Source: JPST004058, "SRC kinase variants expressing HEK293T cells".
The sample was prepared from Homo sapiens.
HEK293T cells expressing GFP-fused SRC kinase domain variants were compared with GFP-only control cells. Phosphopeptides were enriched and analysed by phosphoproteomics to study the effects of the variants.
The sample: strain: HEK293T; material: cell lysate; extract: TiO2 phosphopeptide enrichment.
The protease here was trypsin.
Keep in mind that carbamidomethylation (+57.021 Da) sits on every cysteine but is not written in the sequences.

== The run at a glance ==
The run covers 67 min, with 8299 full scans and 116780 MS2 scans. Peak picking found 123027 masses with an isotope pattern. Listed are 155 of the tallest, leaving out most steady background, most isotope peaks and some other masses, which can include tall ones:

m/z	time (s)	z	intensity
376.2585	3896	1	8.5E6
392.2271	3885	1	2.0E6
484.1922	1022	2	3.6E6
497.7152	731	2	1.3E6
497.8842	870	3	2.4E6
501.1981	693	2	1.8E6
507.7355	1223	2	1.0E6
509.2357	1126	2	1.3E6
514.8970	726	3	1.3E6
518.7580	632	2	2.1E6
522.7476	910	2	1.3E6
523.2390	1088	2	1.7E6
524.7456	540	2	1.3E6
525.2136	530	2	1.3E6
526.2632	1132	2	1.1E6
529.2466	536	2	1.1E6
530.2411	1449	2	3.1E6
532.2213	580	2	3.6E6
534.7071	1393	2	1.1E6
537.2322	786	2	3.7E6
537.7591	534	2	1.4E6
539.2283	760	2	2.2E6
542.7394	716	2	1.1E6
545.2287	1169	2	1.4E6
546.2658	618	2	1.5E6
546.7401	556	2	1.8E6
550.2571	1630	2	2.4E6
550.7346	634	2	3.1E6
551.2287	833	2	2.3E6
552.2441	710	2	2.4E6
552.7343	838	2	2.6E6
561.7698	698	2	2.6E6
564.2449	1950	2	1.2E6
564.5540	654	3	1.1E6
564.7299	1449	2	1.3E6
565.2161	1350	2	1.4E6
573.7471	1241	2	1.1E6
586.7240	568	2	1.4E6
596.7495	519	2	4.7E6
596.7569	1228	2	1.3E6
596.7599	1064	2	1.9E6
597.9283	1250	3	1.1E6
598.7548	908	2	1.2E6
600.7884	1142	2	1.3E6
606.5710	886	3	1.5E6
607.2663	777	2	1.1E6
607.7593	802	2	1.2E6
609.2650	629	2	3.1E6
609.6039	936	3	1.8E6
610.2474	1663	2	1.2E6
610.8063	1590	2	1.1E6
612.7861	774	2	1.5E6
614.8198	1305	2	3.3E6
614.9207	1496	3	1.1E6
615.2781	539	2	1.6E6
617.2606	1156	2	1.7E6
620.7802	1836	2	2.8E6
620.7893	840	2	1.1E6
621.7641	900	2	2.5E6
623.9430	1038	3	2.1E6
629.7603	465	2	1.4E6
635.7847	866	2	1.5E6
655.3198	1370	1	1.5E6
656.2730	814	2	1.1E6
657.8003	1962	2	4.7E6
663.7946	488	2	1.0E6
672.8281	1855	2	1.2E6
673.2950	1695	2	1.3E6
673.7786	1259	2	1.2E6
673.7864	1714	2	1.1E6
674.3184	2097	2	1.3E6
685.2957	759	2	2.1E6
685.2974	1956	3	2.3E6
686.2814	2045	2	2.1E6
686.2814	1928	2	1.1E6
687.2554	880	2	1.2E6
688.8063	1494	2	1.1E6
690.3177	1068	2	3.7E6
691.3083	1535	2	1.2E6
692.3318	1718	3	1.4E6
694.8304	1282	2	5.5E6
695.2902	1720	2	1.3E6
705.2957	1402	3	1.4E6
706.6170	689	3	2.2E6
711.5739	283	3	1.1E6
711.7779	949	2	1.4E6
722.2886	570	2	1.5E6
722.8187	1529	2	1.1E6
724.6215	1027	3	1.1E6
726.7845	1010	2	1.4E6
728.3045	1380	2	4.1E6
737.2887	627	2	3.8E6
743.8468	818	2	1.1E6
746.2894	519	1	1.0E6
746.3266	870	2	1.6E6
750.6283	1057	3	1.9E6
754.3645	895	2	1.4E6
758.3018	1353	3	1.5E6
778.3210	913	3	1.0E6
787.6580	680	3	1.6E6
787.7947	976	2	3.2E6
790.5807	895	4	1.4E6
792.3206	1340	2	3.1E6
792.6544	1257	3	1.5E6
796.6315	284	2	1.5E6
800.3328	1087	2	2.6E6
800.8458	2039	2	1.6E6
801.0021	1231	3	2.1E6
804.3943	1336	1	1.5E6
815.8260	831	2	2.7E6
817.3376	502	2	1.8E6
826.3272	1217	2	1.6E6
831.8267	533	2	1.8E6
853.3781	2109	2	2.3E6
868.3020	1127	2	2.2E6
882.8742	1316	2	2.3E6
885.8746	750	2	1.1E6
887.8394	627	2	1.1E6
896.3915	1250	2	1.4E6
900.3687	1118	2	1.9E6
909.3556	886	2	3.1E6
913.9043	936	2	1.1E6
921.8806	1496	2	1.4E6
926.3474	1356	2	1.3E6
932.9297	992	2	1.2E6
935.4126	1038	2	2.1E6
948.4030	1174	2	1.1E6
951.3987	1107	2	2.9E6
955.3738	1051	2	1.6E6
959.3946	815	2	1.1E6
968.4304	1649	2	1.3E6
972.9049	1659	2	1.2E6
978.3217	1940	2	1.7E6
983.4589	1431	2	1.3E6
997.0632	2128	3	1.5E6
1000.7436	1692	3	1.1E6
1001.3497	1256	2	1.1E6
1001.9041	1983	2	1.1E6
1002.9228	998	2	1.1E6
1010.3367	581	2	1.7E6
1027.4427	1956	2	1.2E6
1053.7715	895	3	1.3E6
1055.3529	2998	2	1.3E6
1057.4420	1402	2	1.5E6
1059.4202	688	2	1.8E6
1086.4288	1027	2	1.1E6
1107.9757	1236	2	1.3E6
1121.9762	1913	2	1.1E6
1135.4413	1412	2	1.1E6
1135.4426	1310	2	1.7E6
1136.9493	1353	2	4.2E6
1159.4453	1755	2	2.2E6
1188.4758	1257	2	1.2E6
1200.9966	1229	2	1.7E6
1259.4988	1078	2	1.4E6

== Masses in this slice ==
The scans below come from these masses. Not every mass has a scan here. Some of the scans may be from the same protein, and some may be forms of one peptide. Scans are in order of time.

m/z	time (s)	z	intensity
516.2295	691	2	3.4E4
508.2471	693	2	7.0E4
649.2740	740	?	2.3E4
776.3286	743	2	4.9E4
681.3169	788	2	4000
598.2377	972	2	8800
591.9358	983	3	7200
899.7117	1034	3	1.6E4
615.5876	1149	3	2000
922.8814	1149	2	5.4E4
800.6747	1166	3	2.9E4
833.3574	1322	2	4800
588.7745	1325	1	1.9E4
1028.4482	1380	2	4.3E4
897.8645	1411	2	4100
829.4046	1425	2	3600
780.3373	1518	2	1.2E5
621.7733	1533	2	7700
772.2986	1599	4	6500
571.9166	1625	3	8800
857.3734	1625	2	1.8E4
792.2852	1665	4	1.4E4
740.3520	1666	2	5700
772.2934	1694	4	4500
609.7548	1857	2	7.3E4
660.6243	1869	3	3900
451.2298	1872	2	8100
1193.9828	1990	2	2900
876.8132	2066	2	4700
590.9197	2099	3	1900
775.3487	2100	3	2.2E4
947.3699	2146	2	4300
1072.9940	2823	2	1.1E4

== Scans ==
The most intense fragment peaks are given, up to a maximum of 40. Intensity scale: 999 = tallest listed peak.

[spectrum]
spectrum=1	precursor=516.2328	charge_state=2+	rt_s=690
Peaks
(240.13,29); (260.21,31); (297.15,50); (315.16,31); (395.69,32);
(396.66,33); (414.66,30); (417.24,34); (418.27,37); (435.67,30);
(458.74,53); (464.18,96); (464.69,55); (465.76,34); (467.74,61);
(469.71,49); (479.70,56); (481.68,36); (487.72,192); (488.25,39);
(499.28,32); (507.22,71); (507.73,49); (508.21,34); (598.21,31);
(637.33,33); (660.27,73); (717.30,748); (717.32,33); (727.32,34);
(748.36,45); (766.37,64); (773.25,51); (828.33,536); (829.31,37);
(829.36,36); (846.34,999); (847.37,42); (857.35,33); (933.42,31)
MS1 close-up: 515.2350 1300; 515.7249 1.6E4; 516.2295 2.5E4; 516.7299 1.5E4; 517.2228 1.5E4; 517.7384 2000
Peak identities:
ion	m/z
y3 +IER	417.24
y4 +Y[+79.9663]	660.27
y5 +G	717.30
y6 +E	846.34
y7^2 +K	487.72
b3 +GKE	315.16
b7	857.35
y6-18	828.33
y6-17	829.31
b3-18	297.15
Leading candidate: GKEGY[+79.9663]IER
Reliability: 0.99
Competing matches: none found
From: Craniofacial development protein 1 (CFDP1, Q9UEE9)

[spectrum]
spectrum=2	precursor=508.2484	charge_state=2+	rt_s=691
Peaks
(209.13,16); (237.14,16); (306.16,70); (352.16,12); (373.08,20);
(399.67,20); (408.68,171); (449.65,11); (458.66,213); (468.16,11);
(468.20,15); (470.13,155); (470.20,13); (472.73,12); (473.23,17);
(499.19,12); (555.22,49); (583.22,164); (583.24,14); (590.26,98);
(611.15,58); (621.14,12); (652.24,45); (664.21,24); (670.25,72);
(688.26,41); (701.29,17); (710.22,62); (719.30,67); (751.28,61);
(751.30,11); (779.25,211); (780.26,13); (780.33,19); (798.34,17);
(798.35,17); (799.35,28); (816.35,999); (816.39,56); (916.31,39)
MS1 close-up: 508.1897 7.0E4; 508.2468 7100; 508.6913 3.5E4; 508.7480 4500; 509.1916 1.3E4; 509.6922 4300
Peak identities:
ion	m/z
y4	590.26
y5 +E	719.30
y6 +P	816.35
y6^2	408.68
y7^2 +K	472.73
y5-18	701.29
y6-18	798.34
y6-18^2	399.67
b5-17	652.24
int. EY[+79.9663]	373.08
int. PEY[+79.9663]	470.13
int. PEY[+79.9663]I	583.22
int. PEY[+79.9663]IS	670.25
Leading candidate: AKPEY[+79.9663]ISK
Reliability: 0.99
Competing matches: none found
From: Nucleolar GTP-binding protein 2 (GNL2, Q13823)

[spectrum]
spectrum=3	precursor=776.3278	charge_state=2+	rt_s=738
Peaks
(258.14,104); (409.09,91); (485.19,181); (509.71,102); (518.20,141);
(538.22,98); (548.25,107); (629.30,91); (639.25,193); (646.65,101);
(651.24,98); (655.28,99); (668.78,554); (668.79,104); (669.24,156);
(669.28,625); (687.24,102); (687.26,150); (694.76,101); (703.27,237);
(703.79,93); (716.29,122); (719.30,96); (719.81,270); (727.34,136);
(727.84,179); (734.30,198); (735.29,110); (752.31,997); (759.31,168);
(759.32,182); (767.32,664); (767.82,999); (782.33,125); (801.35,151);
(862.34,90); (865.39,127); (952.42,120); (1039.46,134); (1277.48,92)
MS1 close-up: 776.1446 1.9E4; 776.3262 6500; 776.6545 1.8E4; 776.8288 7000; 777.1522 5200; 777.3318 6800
Peak identities:
ion	m/z
y3 +Y[+79.9663]QK	518.20
y5 +PH	752.31
y6 +L	865.39
y7 +S	952.42
y8 +S	1039.46
y10^2 +HC	668.78
y11^2 +T	719.30
b6	687.26
b10	1277.48
b10^2	639.25
b11^2 +Q	703.27
y5-17	735.29
b6-18	669.24
b7-18	782.33
b11-17^2	694.76
prec-98^2	727.34
prec-18^2	767.32
prec-17^2	767.82
y10^2 13C	669.28
prec-98^2 13C	727.84
Leading candidate: NTHCSSLPHY[+79.9663]QK
Reliability: 0.99
Competing matches: none found
From: Matrin-3 (MATR3, P43243)

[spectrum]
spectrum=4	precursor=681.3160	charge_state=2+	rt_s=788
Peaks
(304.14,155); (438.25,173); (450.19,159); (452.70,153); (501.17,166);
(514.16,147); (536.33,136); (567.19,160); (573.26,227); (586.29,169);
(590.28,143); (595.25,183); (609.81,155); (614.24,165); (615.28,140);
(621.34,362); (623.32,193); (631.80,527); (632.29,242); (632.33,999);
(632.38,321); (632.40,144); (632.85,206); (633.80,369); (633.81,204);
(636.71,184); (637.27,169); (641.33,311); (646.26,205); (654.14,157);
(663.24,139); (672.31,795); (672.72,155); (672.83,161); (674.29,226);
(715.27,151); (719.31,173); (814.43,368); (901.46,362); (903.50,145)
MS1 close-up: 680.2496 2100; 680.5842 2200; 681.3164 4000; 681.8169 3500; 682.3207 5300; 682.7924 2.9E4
Peak identities:
ion	m/z
y8	814.43
prec-98^2	632.33
prec-18^2	672.31
Leading candidate: RSHS[+79.9663]PSIDGTPK
Reliability: 0.35
Competing matches: RS[+79.9663]HSPSIDGTPK, probability 0.25; none of these, probability 0.40
Same sequence; the site is what is uncertain.
From: Poly(A) polymerase gamma (PAPOLG, Q9BWT3), if the peptide is right

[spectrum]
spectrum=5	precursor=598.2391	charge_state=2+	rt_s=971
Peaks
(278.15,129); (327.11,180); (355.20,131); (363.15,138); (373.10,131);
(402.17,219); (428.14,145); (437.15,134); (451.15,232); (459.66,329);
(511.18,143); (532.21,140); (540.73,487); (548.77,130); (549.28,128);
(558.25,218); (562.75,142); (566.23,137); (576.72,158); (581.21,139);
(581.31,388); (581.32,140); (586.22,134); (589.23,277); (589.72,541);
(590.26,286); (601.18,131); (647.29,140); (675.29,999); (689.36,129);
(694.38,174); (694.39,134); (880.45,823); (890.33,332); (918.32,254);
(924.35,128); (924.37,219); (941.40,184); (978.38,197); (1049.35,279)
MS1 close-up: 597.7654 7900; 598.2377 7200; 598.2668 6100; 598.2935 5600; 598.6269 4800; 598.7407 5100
Peak identities:
ion	m/z
y2 +MK	278.15
y7	924.35
y8^2 +R	540.73
b6	675.29
b7 +Y[+79.9663]	918.32
b7^2	459.66
b8 +M	1049.35
y8-17^2	532.21
b7-17^2	451.15
a6	647.29
a7	890.33
prec-18^2	589.23
prec-17^2	589.72
Leading candidate: DRTGMNY[+79.9663]MK
Reliability: 0.95
Competing matches: none found
From: Cohesin subunit SA-1 (STAG1, Q8WVM7)

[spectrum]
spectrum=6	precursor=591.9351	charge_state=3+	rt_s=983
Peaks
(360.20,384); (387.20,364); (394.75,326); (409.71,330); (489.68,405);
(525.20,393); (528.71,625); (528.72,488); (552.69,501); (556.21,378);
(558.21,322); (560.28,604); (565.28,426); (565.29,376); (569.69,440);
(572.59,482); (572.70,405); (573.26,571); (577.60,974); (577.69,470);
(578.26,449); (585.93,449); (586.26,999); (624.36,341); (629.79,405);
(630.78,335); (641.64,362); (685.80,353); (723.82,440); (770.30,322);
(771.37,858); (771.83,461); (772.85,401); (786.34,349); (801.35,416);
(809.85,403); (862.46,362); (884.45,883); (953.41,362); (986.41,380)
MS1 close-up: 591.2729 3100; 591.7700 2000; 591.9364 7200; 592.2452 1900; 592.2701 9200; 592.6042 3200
Peak identities:
ion	m/z
y11^2	629.79
b3 +RTE	387.20
b5 +EG	573.26
b7 +PT	771.37
b8 +L	884.45
b13^2	771.83
y8-17	986.41
prec-18^3	585.93
prec-17^3	586.26
Leading candidate: RTEEGPTLSY[+79.9663]GRDGR
Reliability: 0.85
Competing matches: none of these, probability 0.15
From: Matrin-3 (MATR3, P43243)

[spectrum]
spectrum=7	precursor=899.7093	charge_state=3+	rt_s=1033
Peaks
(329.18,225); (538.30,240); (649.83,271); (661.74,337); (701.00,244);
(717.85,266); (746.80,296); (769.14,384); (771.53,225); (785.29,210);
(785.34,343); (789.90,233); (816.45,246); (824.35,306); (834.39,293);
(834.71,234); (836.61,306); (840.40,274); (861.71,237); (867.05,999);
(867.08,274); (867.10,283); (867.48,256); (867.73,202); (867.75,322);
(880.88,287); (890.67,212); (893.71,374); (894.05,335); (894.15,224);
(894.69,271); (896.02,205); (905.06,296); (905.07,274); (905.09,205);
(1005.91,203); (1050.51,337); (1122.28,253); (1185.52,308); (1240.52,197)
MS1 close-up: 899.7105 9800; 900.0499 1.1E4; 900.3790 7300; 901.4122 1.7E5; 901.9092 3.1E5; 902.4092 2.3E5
Peak identities:
ion	m/z
y10^2	538.30
y14^2	816.45
y21-98^2	1185.52
prec-98^3	867.05
prec-18^3	893.71
Leading candidate: DNS[+79.9663]NS[+79.9663]DSEGEDRRPAGPPREPVR
Reliability: 0.20
Competing matches: DNS[+79.9663]NSDS[+79.9663]EGEDRRPAGPPREPVR, probability 0.20; DNSNS[+79.9663]DS[+79.9663]EGEDRRPAGPPREPVR, probability 0.20; none of these, probability 0.40
Same sequence; the site is what is uncertain.
From: NFATC2-interacting protein (NFATC2IP, Q8NCF5), if the peptide is right

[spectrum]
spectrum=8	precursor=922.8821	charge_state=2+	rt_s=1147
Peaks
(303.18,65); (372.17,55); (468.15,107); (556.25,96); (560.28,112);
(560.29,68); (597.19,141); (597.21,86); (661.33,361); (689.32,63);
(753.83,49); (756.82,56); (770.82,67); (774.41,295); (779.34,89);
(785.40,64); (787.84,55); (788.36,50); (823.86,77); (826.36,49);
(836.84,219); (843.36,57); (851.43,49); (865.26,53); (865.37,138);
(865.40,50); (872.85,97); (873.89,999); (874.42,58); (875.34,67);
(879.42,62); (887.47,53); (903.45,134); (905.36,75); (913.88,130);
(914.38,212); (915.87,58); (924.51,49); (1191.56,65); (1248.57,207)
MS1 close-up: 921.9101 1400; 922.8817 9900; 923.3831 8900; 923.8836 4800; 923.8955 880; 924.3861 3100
Peak identities:
ion	m/z
y2 +QR	303.18
y4 +QE	560.28
y5 +T	661.33
y6 +L	774.41
y7 +E	903.45
y9 +CQ	1191.56
y10 +G	1248.57
y13^2 +S[+79.9663]QE	836.84
b4	468.15
b5 +E	597.19
y13-98^2	787.84
prec-98^2	873.89
prec-18^2	913.88
prec-17^2	914.38
Leading candidate: TAS[+79.9663]QEGCQELTQEQR
Reliability: 0.95
Competing matches: none found
From: Peroxisomal ATPase PEX1 (PEX1, O43933)

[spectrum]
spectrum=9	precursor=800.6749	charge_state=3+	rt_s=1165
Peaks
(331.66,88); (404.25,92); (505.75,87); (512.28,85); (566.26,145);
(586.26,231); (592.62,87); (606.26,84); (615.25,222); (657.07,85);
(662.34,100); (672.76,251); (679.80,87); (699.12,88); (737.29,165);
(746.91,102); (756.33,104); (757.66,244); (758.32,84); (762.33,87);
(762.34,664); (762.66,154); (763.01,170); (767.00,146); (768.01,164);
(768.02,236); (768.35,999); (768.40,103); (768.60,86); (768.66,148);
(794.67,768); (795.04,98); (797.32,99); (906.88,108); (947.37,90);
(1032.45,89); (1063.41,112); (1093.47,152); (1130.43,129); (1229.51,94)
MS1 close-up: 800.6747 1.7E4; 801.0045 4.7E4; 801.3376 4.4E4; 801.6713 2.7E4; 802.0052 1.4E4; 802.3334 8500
Peak identities:
ion	m/z
y3 +EKK	404.25
y5 +EE	662.34
y5^2	331.66
y9	1130.43
y10 +V	1229.51
y10^2	615.25
y11^2 +D	672.76
y12^2 +E	737.29
y15^2 +PEI	906.88
b18^2	1063.41
y9-98	1032.45
y10-98^2	566.26
y10-18^2	606.26
b14-98^2	756.33
prec-98^3	768.02
prec-18^3	794.67
Leading candidate: ESKDKPEIEDVGS[+79.9663]DEEEEKK
Reliability: 0.90
Competing matches: none found
From: Heat shock protein HSP 90-alpha A2 (HSP90AA2P, Q14568)

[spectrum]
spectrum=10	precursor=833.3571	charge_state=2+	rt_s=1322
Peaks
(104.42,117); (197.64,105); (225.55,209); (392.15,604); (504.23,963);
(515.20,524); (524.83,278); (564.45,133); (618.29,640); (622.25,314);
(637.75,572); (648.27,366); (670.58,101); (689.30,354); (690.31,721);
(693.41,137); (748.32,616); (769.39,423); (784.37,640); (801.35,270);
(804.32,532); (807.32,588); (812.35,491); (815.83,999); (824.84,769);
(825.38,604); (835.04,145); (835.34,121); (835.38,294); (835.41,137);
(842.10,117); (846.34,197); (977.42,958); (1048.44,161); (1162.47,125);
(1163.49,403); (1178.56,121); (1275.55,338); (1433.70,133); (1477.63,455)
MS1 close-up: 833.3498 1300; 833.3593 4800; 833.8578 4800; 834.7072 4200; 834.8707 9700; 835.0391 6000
Peak identities:
ion	m/z
y5	689.30
y6 +D	804.32
y9 +DKD	1162.47
y10 +L	1275.55
y12 +SD	1477.63
b5	504.23
b9	977.42
b10 +A	1048.44
prec-98^2	784.37
prec-17^2	824.84
Leading candidate: STSDLDKDDASY[+79.9663]LR
Reliability: 0.90
Competing matches: none found
From: Centrosomal protein of 192 kDa (CEP192, Q8TEP8)

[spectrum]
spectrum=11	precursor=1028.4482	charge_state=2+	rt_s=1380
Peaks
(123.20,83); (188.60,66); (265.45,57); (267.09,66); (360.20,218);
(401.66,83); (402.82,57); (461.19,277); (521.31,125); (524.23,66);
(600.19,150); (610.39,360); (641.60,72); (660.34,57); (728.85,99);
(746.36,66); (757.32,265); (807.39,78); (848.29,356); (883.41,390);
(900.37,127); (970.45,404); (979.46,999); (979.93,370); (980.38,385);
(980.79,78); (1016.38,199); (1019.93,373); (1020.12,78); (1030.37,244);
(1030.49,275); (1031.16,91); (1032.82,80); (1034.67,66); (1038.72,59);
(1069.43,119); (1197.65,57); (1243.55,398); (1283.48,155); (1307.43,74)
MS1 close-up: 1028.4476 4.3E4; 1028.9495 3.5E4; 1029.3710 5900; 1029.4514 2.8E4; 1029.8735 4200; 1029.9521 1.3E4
Peak identities: -
Leading candidate: no peptide assigned

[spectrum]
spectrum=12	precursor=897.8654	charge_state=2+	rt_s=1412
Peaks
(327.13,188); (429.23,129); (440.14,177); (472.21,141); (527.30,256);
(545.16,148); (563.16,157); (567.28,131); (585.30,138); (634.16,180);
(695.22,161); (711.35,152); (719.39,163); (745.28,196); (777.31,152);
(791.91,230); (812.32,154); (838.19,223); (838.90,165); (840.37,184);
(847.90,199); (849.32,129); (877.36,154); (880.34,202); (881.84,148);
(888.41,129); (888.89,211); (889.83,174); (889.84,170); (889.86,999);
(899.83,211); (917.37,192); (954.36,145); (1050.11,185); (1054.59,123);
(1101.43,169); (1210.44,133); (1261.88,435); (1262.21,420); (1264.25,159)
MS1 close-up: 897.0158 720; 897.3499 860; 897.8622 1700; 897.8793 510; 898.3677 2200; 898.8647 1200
Peak identities:
ion	m/z
y10	1210.44
b4	472.21
b5 +L	585.30
b9	1101.43
b5-18	567.28
b7-18	711.35
b8-18	954.36
Leading candidate: NQQTLGSY[+79.9663]ECGICGK
Reliability: 0.50
Competing matches: NQQTLGS[+79.9663]YECGICGK, probability 0.10; none of these, probability 0.40
Same sequence; the site is what is uncertain.
From: Isoform 2 of Zinc finger protein 618 (ZNF618, Q5T7W0-2) (or a close relative), if the peptide is right

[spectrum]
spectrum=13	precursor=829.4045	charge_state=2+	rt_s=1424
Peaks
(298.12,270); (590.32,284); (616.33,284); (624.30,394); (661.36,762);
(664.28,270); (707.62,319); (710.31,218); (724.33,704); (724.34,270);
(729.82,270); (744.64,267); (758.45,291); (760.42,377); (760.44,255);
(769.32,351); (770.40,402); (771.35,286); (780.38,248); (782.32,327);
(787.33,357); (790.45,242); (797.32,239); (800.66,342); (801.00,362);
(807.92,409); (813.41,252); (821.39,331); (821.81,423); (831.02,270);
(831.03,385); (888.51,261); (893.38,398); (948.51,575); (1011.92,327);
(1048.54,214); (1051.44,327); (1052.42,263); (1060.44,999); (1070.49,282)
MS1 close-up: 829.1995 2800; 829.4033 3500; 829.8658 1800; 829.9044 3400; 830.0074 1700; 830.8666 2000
Peak identities:
ion	m/z
y6	590.32
y7 +A	661.36
y8 +V	760.44
y10 +ST	948.51
y13^2 +QY[+79.9663]Q	724.33
b6	797.32
b9-17	1051.44
Leading candidate: PLQY[+79.9663]QSTVASGTVAR
Reliability: 0.85
Competing matches: none of these, probability 0.15
From: Nucleolar GTP-binding protein 2 (GNL2, Q13823)

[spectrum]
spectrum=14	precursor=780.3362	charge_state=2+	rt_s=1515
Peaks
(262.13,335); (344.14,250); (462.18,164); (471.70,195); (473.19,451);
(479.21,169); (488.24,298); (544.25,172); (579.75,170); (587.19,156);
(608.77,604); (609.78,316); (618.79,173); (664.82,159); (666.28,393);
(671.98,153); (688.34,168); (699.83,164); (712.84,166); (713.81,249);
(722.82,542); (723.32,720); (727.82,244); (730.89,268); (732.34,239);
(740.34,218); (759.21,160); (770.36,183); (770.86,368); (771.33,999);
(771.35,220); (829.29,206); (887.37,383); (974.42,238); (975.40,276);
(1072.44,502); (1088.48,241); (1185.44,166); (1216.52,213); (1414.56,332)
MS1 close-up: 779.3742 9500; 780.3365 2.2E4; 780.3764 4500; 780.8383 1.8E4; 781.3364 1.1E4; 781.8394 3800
Peak identities:
ion	m/z
y4	488.24
y6 +RY[+79.9663]	887.37
y7 +S	974.42
y8^2 +L	544.25
y9 +E	1216.52
y9^2	608.77
y10^2 +D	666.28
y11^2 +L	722.82
b3 +DLD	344.14
b4 +E	473.19
b8	1072.44
y11-18^2	713.81
prec-18^2	771.33
y11^2 13C	723.32
Leading candidate: DLDELSRY[+79.9663]PEDK
Reliability: 0.98
Competing matches: none found
From: Matrin-3 (MATR3, P43243)

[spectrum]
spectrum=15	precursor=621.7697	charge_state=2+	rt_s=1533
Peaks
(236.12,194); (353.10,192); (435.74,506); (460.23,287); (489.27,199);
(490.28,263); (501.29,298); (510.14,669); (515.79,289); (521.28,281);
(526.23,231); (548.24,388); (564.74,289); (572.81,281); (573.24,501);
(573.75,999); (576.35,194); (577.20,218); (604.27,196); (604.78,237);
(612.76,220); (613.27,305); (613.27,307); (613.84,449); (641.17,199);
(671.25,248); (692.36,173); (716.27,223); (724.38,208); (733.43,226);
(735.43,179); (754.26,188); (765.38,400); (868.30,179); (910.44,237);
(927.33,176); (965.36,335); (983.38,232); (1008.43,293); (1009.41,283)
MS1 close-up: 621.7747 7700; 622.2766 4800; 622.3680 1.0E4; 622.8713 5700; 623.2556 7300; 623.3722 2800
Peak identities:
ion	m/z
y4	489.27
y6 +EF	765.38
y7 +Y[+79.9663]	1008.43
y8^2 +H	573.24
b5	754.26
b6 +N	868.30
y8-17^2	564.74
prec-18^2	612.76
prec-17^2	613.27
Leading candidate: PHY[+79.9663]EFNLSR
Reliability: 0.99
Competing matches: none found
From: Ligand-dependent corepressor (LCOR, Q96JN0)

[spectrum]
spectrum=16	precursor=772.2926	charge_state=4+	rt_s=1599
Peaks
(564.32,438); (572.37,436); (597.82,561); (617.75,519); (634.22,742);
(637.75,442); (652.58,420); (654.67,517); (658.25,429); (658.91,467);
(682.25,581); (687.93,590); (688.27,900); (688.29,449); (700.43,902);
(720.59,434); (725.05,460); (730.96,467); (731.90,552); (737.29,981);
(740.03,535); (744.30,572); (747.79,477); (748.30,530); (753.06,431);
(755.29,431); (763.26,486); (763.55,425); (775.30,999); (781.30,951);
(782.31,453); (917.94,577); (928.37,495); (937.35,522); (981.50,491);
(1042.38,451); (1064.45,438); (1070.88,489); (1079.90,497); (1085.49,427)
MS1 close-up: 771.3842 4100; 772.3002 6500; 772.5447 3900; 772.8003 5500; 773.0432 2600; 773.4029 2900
Peak identities:
ion	m/z
y5	763.26
y14^3	658.25
y16^2 +GE	1079.90
b5	634.22
b6 +F	781.30
b7 +F	928.37
b16^3	687.93
b18^3 +FD	775.30
y15-18^2	1042.38
y16-18^2	1070.88
prec-98^4	747.79
b16^3 13C	688.27
Leading candidate: CRDDSFFGETSHNY[+79.9663]HKFDSEY[+79.9663]ER
Reliability: 0.85
Competing matches: none of these, probability 0.15
From: Matrin-3 (MATR3, P43243)

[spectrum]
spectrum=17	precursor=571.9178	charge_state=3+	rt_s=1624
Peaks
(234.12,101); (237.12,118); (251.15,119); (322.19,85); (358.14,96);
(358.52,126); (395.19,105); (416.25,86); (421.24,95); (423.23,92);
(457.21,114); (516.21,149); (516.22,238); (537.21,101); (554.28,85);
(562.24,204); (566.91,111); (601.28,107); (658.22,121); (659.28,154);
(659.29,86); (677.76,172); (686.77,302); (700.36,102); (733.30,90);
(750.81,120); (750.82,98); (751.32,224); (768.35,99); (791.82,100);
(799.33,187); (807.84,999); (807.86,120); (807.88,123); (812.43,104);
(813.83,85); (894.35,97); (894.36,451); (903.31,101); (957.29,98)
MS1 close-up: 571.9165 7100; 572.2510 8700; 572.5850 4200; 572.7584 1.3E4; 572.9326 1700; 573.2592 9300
Peak identities:
ion	m/z
y4	416.25
y5 +Y[+79.9663]	659.28
y10^2	686.77
y11^2 +K	750.81
y12^2 +N	807.84
b7	812.43
y10-18^2	677.76
y12-17^2	799.33
int. PMELY[+79.9663]Y[+79.9663]	957.29
Leading candidate: VNKPMELY[+79.9663]Y[+79.9663]APTK
Reliability: 0.98
Competing matches: none found
From: E3 ubiquitin-protein ligase RING2 (RNF2, Q99496)

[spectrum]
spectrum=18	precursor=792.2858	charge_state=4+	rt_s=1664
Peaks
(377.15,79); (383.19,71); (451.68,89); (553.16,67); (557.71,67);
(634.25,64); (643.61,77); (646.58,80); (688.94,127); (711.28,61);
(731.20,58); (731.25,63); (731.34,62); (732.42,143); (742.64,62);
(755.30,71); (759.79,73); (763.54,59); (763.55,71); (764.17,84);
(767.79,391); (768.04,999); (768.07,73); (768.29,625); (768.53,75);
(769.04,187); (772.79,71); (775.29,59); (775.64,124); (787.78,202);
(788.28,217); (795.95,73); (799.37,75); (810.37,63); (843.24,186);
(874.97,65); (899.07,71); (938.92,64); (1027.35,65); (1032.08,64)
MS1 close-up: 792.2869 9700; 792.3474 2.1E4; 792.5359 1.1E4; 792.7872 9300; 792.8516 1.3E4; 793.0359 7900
Peak identities:
ion	m/z
y7^2	553.16
b9^2	557.71
b18^3	775.29
b12-98^2	711.28
b13-98^2	768.29
prec-18^4	787.78
Leading candidate: CRDDSFFGETS[+79.9663]HNYHKFDS[+79.9663]EY[+79.9663]ER
Reliability: 0.20
Competing matches: CRDDS[+79.9663]FFGETSHNYHKFDS[+79.9663]EY[+79.9663]ER, probability 0.15; CRDDSFFGETSHNY[+79.9663]HKFDS[+79.9663]EY[+79.9663]ER, probability 0.10; CRDDSFFGET[+79.9663]SHNYHKFDS[+79.9663]EY[+79.9663]ER, probability 0.05; none of these, probability 0.50
Same sequence; the site is what is uncertain.
From: Matrin-3 (MATR3, P43243), if the peptide is right

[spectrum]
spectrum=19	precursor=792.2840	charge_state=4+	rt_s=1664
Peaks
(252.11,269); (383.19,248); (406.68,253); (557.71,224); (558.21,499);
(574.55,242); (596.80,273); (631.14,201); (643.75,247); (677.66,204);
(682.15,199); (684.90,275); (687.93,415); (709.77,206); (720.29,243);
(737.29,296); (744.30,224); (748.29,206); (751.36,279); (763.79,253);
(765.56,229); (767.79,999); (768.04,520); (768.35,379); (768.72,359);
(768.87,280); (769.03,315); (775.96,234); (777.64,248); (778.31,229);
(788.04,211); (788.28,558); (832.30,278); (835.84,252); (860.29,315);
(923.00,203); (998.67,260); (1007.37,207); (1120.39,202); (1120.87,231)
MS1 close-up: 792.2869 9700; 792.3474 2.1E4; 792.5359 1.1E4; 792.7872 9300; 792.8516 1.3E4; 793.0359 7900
Peak identities: -
Leading candidate: unidentified

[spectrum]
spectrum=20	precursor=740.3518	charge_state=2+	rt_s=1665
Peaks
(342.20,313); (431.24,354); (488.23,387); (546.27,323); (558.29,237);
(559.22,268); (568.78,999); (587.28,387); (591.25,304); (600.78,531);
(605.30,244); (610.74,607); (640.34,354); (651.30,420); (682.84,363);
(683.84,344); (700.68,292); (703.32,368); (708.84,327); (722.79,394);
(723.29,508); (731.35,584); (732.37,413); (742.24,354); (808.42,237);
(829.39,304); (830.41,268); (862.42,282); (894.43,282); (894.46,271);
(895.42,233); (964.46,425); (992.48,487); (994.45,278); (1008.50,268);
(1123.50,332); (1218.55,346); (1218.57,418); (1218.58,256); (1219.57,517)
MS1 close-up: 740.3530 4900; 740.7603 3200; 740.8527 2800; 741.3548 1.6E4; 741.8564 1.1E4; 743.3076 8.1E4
Compared with scan 14, this peptide measures about 79.97 Da lighter. The peaks in common include that scan's y4. Moved by the same mass, divided by the ion's charge: that scan's b8 to 992.48, y7 to 894.43, y9^2 to 568.78, y11^2 to 682.84.
Peak identities:
ion	m/z
y4	488.23
y5 +Y	651.30
y7 +SR	894.43
y9^2 +EL	568.78
y11^2 +LD	682.84
b8	992.48
b10 +PE	1218.57
b10-18^2	600.78
prec-18^2	731.35
int. RYPE	546.27
b10 13C	1219.57
Leading candidate: DLDELSRYPEDK
Reliability: 0.98
Competing matches: none found
From: Matrin-3 (MATR3, P43243)

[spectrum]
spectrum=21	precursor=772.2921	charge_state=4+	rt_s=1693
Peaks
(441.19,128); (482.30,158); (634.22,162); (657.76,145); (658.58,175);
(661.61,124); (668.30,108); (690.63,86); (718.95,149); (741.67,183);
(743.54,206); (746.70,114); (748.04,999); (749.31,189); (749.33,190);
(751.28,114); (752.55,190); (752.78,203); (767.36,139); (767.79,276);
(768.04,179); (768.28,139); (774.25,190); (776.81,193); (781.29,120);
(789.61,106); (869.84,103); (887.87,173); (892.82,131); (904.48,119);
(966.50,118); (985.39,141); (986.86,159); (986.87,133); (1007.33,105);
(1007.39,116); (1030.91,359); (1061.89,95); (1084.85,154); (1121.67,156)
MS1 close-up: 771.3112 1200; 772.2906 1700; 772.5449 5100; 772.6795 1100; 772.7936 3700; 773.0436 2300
Peak identities:
ion	m/z
y12^2	892.82
y14^2 +TS	986.86
b5	634.22
b6 +F	781.29
b8 +FG	985.39
y16-98^2	1030.91
prec-18^4	767.79
prec-17^4	768.04
Leading candidate: CRDDSFFGETSHNYHKFDS[+79.9663]EY[+79.9663]ER
Reliability: 0.50
Competing matches: CRDDSFFGETSHNY[+79.9663]HKFDSEY[+79.9663]ER, probability 0.20; CRDDSFFGETSHNY[+79.9663]HKFDS[+79.9663]EYER, probability 0.05; none of these, probability 0.25
Same sequence; the site is what is uncertain.
From: Matrin-3 (MATR3, P43243), if the peptide is right

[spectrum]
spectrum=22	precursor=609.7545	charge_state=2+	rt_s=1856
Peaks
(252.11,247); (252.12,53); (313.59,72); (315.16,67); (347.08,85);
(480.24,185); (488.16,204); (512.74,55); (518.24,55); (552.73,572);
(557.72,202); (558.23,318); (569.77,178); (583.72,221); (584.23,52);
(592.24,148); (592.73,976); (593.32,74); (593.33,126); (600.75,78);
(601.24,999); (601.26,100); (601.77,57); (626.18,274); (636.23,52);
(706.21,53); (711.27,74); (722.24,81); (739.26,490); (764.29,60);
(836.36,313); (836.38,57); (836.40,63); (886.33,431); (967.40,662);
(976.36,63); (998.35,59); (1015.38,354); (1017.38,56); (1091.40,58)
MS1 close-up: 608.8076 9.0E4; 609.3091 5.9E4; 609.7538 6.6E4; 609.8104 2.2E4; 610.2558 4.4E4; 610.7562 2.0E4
Peak identities:
ion	m/z
y4	480.24
y5 +L	593.33
y6 +Y[+79.9663]	836.36
y7 +M	967.40
y8^2 +H	552.73
b2 +NH	252.11
b4 +MY[+79.9663]	626.18
b4^2	313.59
b5 +L	739.26
b6 +F	886.33
b7 +E	1015.38
y3-18	315.16
b5-17	722.24
b7-17	998.35
a5	711.27
prec-18^2	600.75
prec-17^2	601.24
int. MY[+79.9663]L	488.16
Leading candidate: NHMY[+79.9663]LFEGK
Reliability: 0.99
Competing matches: none found
From: Chromodomain-helicase-DNA-binding protein 1-like (CHD1L, Q86WJ1)

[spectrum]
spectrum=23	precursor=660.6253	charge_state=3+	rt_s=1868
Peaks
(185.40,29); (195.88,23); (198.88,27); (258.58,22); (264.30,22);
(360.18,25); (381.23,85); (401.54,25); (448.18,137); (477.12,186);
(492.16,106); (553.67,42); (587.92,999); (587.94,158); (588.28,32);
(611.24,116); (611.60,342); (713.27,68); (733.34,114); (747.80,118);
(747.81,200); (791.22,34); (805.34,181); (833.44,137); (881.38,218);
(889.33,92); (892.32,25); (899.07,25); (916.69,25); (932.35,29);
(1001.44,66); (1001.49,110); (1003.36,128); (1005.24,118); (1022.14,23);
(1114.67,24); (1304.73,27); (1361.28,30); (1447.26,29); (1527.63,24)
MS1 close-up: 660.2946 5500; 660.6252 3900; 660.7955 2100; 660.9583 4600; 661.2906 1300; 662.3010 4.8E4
Peak identities:
ion	m/z
y12^2	747.80
y15^2 +PGL	881.38
y15^3	587.92
y16^3 +A	611.60
b7	733.34
Leading candidate: FAPGLSCVTY[+79.9663]AGDKEER
Reliability: 0.45
Competing matches: FAPGLSCVT[+79.9663]YAGDKEER, probability 0.05; FAPGLS[+79.9663]CVTYAGDKEER, probability 0.05; none of these, probability 0.45
Same sequence; the site is what is uncertain.
From: Chromodomain-helicase-DNA-binding protein 1-like (CHD1L, Q86WJ1), if the peptide is right

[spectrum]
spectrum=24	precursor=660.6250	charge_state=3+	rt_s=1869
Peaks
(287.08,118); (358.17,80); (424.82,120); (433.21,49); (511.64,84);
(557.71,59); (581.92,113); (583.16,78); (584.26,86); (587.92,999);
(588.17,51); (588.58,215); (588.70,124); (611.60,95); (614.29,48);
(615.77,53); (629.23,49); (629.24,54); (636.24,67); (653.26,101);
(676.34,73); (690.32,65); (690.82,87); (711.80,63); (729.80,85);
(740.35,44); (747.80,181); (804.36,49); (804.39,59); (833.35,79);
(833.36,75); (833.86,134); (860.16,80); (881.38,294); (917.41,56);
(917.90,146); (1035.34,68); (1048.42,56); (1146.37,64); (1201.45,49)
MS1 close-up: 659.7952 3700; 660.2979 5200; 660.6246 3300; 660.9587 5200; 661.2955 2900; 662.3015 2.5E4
Peak identities:
ion	m/z
y3 +EER	433.21
y5 +DK	676.34
y7 +AG	804.39
y12^2	747.80
y15^2 +PGL	881.38
y15^3	587.92
y16^3 +A	611.60
y6-18^2	358.17
Leading candidate: FAPGLSCVTY[+79.9663]AGDKEER
Reliability: 0.80
Competing matches: FAPGLS[+79.9663]CVTYAGDKEER, probability 0.05; none of these, probability 0.15
Same sequence; the site is what is uncertain.
From: Chromodomain-helicase-DNA-binding protein 1-like (CHD1L, Q86WJ1)

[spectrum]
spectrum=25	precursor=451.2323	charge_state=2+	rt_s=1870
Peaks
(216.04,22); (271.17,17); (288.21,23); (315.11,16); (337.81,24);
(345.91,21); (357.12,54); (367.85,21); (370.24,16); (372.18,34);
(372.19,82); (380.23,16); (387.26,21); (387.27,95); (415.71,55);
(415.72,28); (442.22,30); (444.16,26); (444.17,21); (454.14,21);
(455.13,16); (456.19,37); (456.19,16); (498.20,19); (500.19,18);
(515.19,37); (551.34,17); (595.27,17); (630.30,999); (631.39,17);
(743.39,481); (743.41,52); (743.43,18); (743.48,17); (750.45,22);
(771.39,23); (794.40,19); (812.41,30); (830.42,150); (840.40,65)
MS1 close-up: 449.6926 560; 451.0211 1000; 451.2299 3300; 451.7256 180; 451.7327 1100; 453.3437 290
Peak identities:
ion	m/z
y2 +IR	288.21
y3 +V	387.27
y4 +Y[+79.9663]	630.30
y5 +L	743.39
y5^2	372.19
y6 +S	830.42
y6^2	415.71
b4	515.19
y2-17	271.17
y3-17	370.24
y6-18	812.41
prec-18^2	442.22
int. LY[+79.9663]	357.12
int. SLY[+79.9663]	444.16
imm. Y(ph)	216.04
Leading candidate: ASLY[+79.9663]VIR
Reliability: 0.99
Competing matches: none found
From: Zinc finger CCHC domain-containing protein 12 (ZCCHC12, Q6PEW1) (or a close relative)

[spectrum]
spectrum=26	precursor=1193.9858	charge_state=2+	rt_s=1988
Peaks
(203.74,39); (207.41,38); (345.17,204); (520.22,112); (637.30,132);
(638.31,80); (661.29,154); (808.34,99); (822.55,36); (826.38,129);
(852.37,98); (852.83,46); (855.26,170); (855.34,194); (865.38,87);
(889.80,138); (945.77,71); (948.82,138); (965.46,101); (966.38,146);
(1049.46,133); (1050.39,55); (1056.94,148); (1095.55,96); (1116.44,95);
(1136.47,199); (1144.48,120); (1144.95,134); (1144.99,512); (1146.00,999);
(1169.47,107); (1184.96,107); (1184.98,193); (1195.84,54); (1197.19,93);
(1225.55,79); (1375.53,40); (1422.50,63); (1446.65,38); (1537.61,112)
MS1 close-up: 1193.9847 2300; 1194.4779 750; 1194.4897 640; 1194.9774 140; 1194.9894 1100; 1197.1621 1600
Peak identities:
ion	m/z
y7	852.37
y8 +I	965.46
b11	1050.39
b14 +NEE	1422.50
y3-18	345.17
b9-98	808.34
b10-98	865.38
prec-98^2	1144.99
prec-18^2	1184.98
Leading candidate: S[+79.9663]STSGATSFGSNEEISECLSEK
Reliability: 0.25
Competing matches: SSTSGATS[+79.9663]FGSNEEISECLSEK, probability 0.15; SSTSGATSFGS[+79.9663]NEEISECLSEK, probability 0.05; SSTS[+79.9663]GATSFGSNEEISECLSEK, probability 0.05; none of these, probability 0.50
Same sequence; the site is what is uncertain.
From: Centrosome-associated protein 350 (CEP350, Q5VT06), if the peptide is right

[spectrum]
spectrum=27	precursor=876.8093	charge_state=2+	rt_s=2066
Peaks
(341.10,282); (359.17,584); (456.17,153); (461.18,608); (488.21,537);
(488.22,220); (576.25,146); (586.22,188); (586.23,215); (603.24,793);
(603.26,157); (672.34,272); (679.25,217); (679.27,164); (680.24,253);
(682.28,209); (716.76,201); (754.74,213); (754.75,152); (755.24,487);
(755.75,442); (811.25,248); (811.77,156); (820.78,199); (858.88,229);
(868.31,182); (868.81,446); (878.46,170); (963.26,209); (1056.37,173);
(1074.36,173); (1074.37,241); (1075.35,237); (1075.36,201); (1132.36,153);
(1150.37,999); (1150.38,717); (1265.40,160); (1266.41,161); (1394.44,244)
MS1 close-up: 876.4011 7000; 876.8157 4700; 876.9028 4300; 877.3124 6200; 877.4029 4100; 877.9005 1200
Peak identities:
ion	m/z
y3 +Y[+79.9663]AK	461.18
y5 +SM	679.25
y8 +PMY[+79.9663]	1150.37
y9 +D	1265.40
y10 +E	1394.44
y11^2 +N	754.74
b3 +LMN	359.17
b4 +E	488.22
b5 +D	603.24
b8 +PMY[+79.9663]	1074.37
y8-18	1132.36
y12-18^2	811.25
b5-17	586.22
b6-18	682.28
y9 13C	1266.41
Leading candidate: LMNEDPMY[+79.9663]SMY[+79.9663]AK
Reliability: 0.99
Competing matches: none found
From: Signal transducing adapter molecule 1 (STAM, Q92783)

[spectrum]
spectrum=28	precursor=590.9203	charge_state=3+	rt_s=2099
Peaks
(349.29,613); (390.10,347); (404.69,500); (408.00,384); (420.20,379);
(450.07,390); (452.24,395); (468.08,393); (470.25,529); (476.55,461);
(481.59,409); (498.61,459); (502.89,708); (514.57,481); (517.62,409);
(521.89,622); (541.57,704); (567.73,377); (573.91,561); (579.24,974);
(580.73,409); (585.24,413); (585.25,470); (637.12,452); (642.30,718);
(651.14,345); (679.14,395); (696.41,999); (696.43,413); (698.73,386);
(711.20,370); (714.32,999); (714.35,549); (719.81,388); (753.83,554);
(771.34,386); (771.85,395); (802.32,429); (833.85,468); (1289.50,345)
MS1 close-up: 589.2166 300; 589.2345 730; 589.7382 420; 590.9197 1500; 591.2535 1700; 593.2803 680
Peak identities:
ion	m/z
y6	696.41
y10^2	642.30
y12^2 +GS	714.32
y12^3	476.55
y13^2 +N	771.34
y13^3	514.57
b12^2	719.81
y7-17^2	420.20
prec-17^3	585.24
Leading candidate: DNNGSY[+79.9663]ALCLLHEGK
Reliability: 0.90
Competing matches: none found
From: Tyrosine-protein kinase SYK (SYK, P43405)

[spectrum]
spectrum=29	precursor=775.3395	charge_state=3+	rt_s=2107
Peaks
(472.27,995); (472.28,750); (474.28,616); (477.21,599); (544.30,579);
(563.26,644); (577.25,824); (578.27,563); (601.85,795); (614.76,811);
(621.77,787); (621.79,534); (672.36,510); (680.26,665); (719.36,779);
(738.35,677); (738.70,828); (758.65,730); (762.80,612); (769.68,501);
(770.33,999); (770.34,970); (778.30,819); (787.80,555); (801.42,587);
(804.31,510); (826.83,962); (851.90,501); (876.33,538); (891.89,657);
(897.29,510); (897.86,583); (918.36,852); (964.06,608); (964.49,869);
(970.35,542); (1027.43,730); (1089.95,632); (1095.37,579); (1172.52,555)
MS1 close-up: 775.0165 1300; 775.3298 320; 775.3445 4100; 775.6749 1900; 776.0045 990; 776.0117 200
Peak identities:
ion	m/z
y4	472.27
y6 +EA	672.36
y10^2	621.77
b8^2	477.21
b10^2 +EA	577.25
b12^2 +QY[+79.9663]	762.80
b13^2 +Q	826.83
b15-17^2	918.36
Leading candidate: RASPNLFS[+79.9663]EAQY[+79.9663]QEAPVEK
Reliability: 0.40
Competing matches: RAS[+79.9663]PNLFS[+79.9663]EAQYQEAPVEK, probability 0.25; RAS[+79.9663]PNLFSEAQY[+79.9663]QEAPVEK, probability 0.25
Same sequence; the site is what is uncertain.
From: Centrosomal P4.1-associated protein (CPAP, Q9HC77)

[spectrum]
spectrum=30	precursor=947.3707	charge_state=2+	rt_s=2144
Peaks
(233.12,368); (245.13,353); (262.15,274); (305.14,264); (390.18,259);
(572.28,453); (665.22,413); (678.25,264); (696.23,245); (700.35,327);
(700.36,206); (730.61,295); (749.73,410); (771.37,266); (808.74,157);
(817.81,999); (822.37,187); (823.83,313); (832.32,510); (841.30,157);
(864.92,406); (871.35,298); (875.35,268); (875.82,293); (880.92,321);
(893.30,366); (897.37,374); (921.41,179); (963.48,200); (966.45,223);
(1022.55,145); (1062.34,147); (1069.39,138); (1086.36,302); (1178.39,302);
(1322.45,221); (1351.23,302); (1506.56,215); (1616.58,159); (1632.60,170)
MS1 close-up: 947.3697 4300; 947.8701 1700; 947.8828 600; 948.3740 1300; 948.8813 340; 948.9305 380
Peak identities:
ion	m/z
y2 +SR	262.15
y4 +YF	572.28
y5 +Q	700.35
b5	678.25
b9	1322.45
b11 +YF	1632.60
y11-17	1616.58
Leading candidate: PYQCEY[+79.9663]CLQYFSR
Reliability: 0.30
Competing matches: none of these, probability 0.70
From: Zinc finger protein 148 (ZNF148, Q9UQR1), if the peptide is right

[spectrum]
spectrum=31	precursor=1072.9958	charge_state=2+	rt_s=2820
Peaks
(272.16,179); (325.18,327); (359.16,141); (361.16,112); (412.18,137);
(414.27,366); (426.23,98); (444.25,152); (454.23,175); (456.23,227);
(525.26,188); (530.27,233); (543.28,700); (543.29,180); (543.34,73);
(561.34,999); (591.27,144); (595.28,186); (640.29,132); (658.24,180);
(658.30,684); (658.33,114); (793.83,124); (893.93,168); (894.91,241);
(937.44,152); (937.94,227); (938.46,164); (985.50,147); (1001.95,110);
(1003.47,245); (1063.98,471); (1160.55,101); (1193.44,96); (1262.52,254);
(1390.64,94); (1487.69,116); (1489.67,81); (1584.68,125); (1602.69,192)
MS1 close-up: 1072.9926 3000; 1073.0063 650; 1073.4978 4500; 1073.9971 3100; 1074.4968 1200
Peak identities:
ion	m/z
y4	414.27
y5 +F	561.34
y9	1160.55
y11 +TE	1390.64
y12 +P	1487.69
y13 +D	1602.69
y15^2 +LA	893.93
y16^2 +S	937.44
y17^2 +E	1001.95
b4	359.16
b6 +LA	543.28
b7 +D	658.30
y13-18	1584.68
b5-18	454.23
b6-18	525.26
b7-18	640.29
prec-18^2	1063.98
y16^2 13C	937.94
Leading candidate: AAESLADPTEY[+79.9663]ENLFPGLK
Reliability: 0.99
Competing matches: none found
From: Coatomer subunit beta' (COPB2, P35606)

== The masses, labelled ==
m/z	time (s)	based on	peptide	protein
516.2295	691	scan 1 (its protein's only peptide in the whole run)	GKEGY[+79.9663]IER	CFDP1 (rests on one peptide)
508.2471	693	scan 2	AKPEY[+79.9663]ISK	GNL2
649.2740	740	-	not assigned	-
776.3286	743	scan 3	NTHCSSLPHY[+79.9663]QK	MATR3
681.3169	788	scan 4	RSHS[+79.9663]PSIDGTPK (only a guess)	PAPOLG, if the peptide is right
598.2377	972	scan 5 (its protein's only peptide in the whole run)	DRTGMNY[+79.9663]MK	STAG1 (rests on one peptide)
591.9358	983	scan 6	RTEEGPTLSY[+79.9663]GRDGR	MATR3
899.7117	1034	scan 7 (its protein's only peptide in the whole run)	DNS[+79.9663]NS[+79.9663]DSEGEDRRPAGPPREPVR (only a guess)	NFATC2IP, if the peptide is right (rests on one peptide)
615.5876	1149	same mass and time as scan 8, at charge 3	TAS[+79.9663]QEGCQELTQEQR	PEX1
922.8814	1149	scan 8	TAS[+79.9663]QEGCQELTQEQR	PEX1
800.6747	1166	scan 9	ESKDKPEIEDVGS[+79.9663]DEEEEKK	HSP90AA2P
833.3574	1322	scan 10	STSDLDKDDASY[+79.9663]LR	CEP192
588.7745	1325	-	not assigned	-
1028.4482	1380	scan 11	not assigned	-
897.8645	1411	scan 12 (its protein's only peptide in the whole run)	NQQTLGSY[+79.9663]ECGICGK (uncertain)	ZNF618 (or a close relative), if the peptide is right (rests on one peptide)
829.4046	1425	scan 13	PLQY[+79.9663]QSTVASGTVAR	GNL2
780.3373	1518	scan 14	DLDELSRY[+79.9663]PEDK	MATR3
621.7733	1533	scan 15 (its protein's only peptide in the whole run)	PHY[+79.9663]EFNLSR	LCOR (rests on one peptide)
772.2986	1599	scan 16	CRDDSFFGETSHNY[+79.9663]HKFDSEY[+79.9663]ER	MATR3
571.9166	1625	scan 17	VNKPMELY[+79.9663]Y[+79.9663]APTK	RNF2
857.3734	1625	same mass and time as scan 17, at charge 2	VNKPMELY[+79.9663]Y[+79.9663]APTK	RNF2
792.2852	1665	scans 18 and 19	CRDDSFFGETS[+79.9663]HNYHKFDS[+79.9663]EY[+79.9663]ER (only a guess)	MATR3, if the peptide is right
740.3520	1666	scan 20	DLDELSRYPEDK	MATR3
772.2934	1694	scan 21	CRDDSFFGETSHNYHKFDS[+79.9663]EY[+79.9663]ER (uncertain)	MATR3, if the peptide is right
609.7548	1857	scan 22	NHMY[+79.9663]LFEGK	CHD1L
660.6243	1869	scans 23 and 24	FAPGLSCVTY[+79.9663]AGDKEER (site uncertain)	CHD1L
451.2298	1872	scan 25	ASLY[+79.9663]VIR	ZCCHC12 (or a close relative)
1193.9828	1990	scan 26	S[+79.9663]STSGATSFGSNEEISECLSEK (only a guess)	CEP350, if the peptide is right
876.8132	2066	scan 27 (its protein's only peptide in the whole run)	LMNEDPMY[+79.9663]SMY[+79.9663]AK	STAM (rests on one peptide)
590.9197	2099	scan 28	DNNGSY[+79.9663]ALCLLHEGK	SYK
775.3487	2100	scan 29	RASPNLFS[+79.9663]EAQY[+79.9663]QEAPVEK (site uncertain)	CPAP
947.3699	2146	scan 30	PYQCEY[+79.9663]CLQYFSR (only a guess)	ZNF148, if the peptide is right
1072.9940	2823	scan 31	AAESLADPTEY[+79.9663]ENLFPGLK	COPB2

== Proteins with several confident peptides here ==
- Scans 2 and 13: 2 peptides of Nucleolar GTP-binding protein 2 (GNL2, Q13823). These scans cover residues 59-73 and 401-408 of its 731 residues.
- Scans 3, 6, 14, 16 and 20: 4 peptides of Matrin-3 (MATR3, P43243). These scans cover residues 121-132, 149-163, 230-252 and 818-829 of its 847 residues. Scans 18 and 21 may belong here too.
- Scans 22 and 24: 2 peptides of Chromodomain-helicase-DNA-binding protein 1-like (CHD1L, Q86WJ1). These scans cover residues 117-133 and 570-578 of its 897 residues. Scan 23 may belong here too.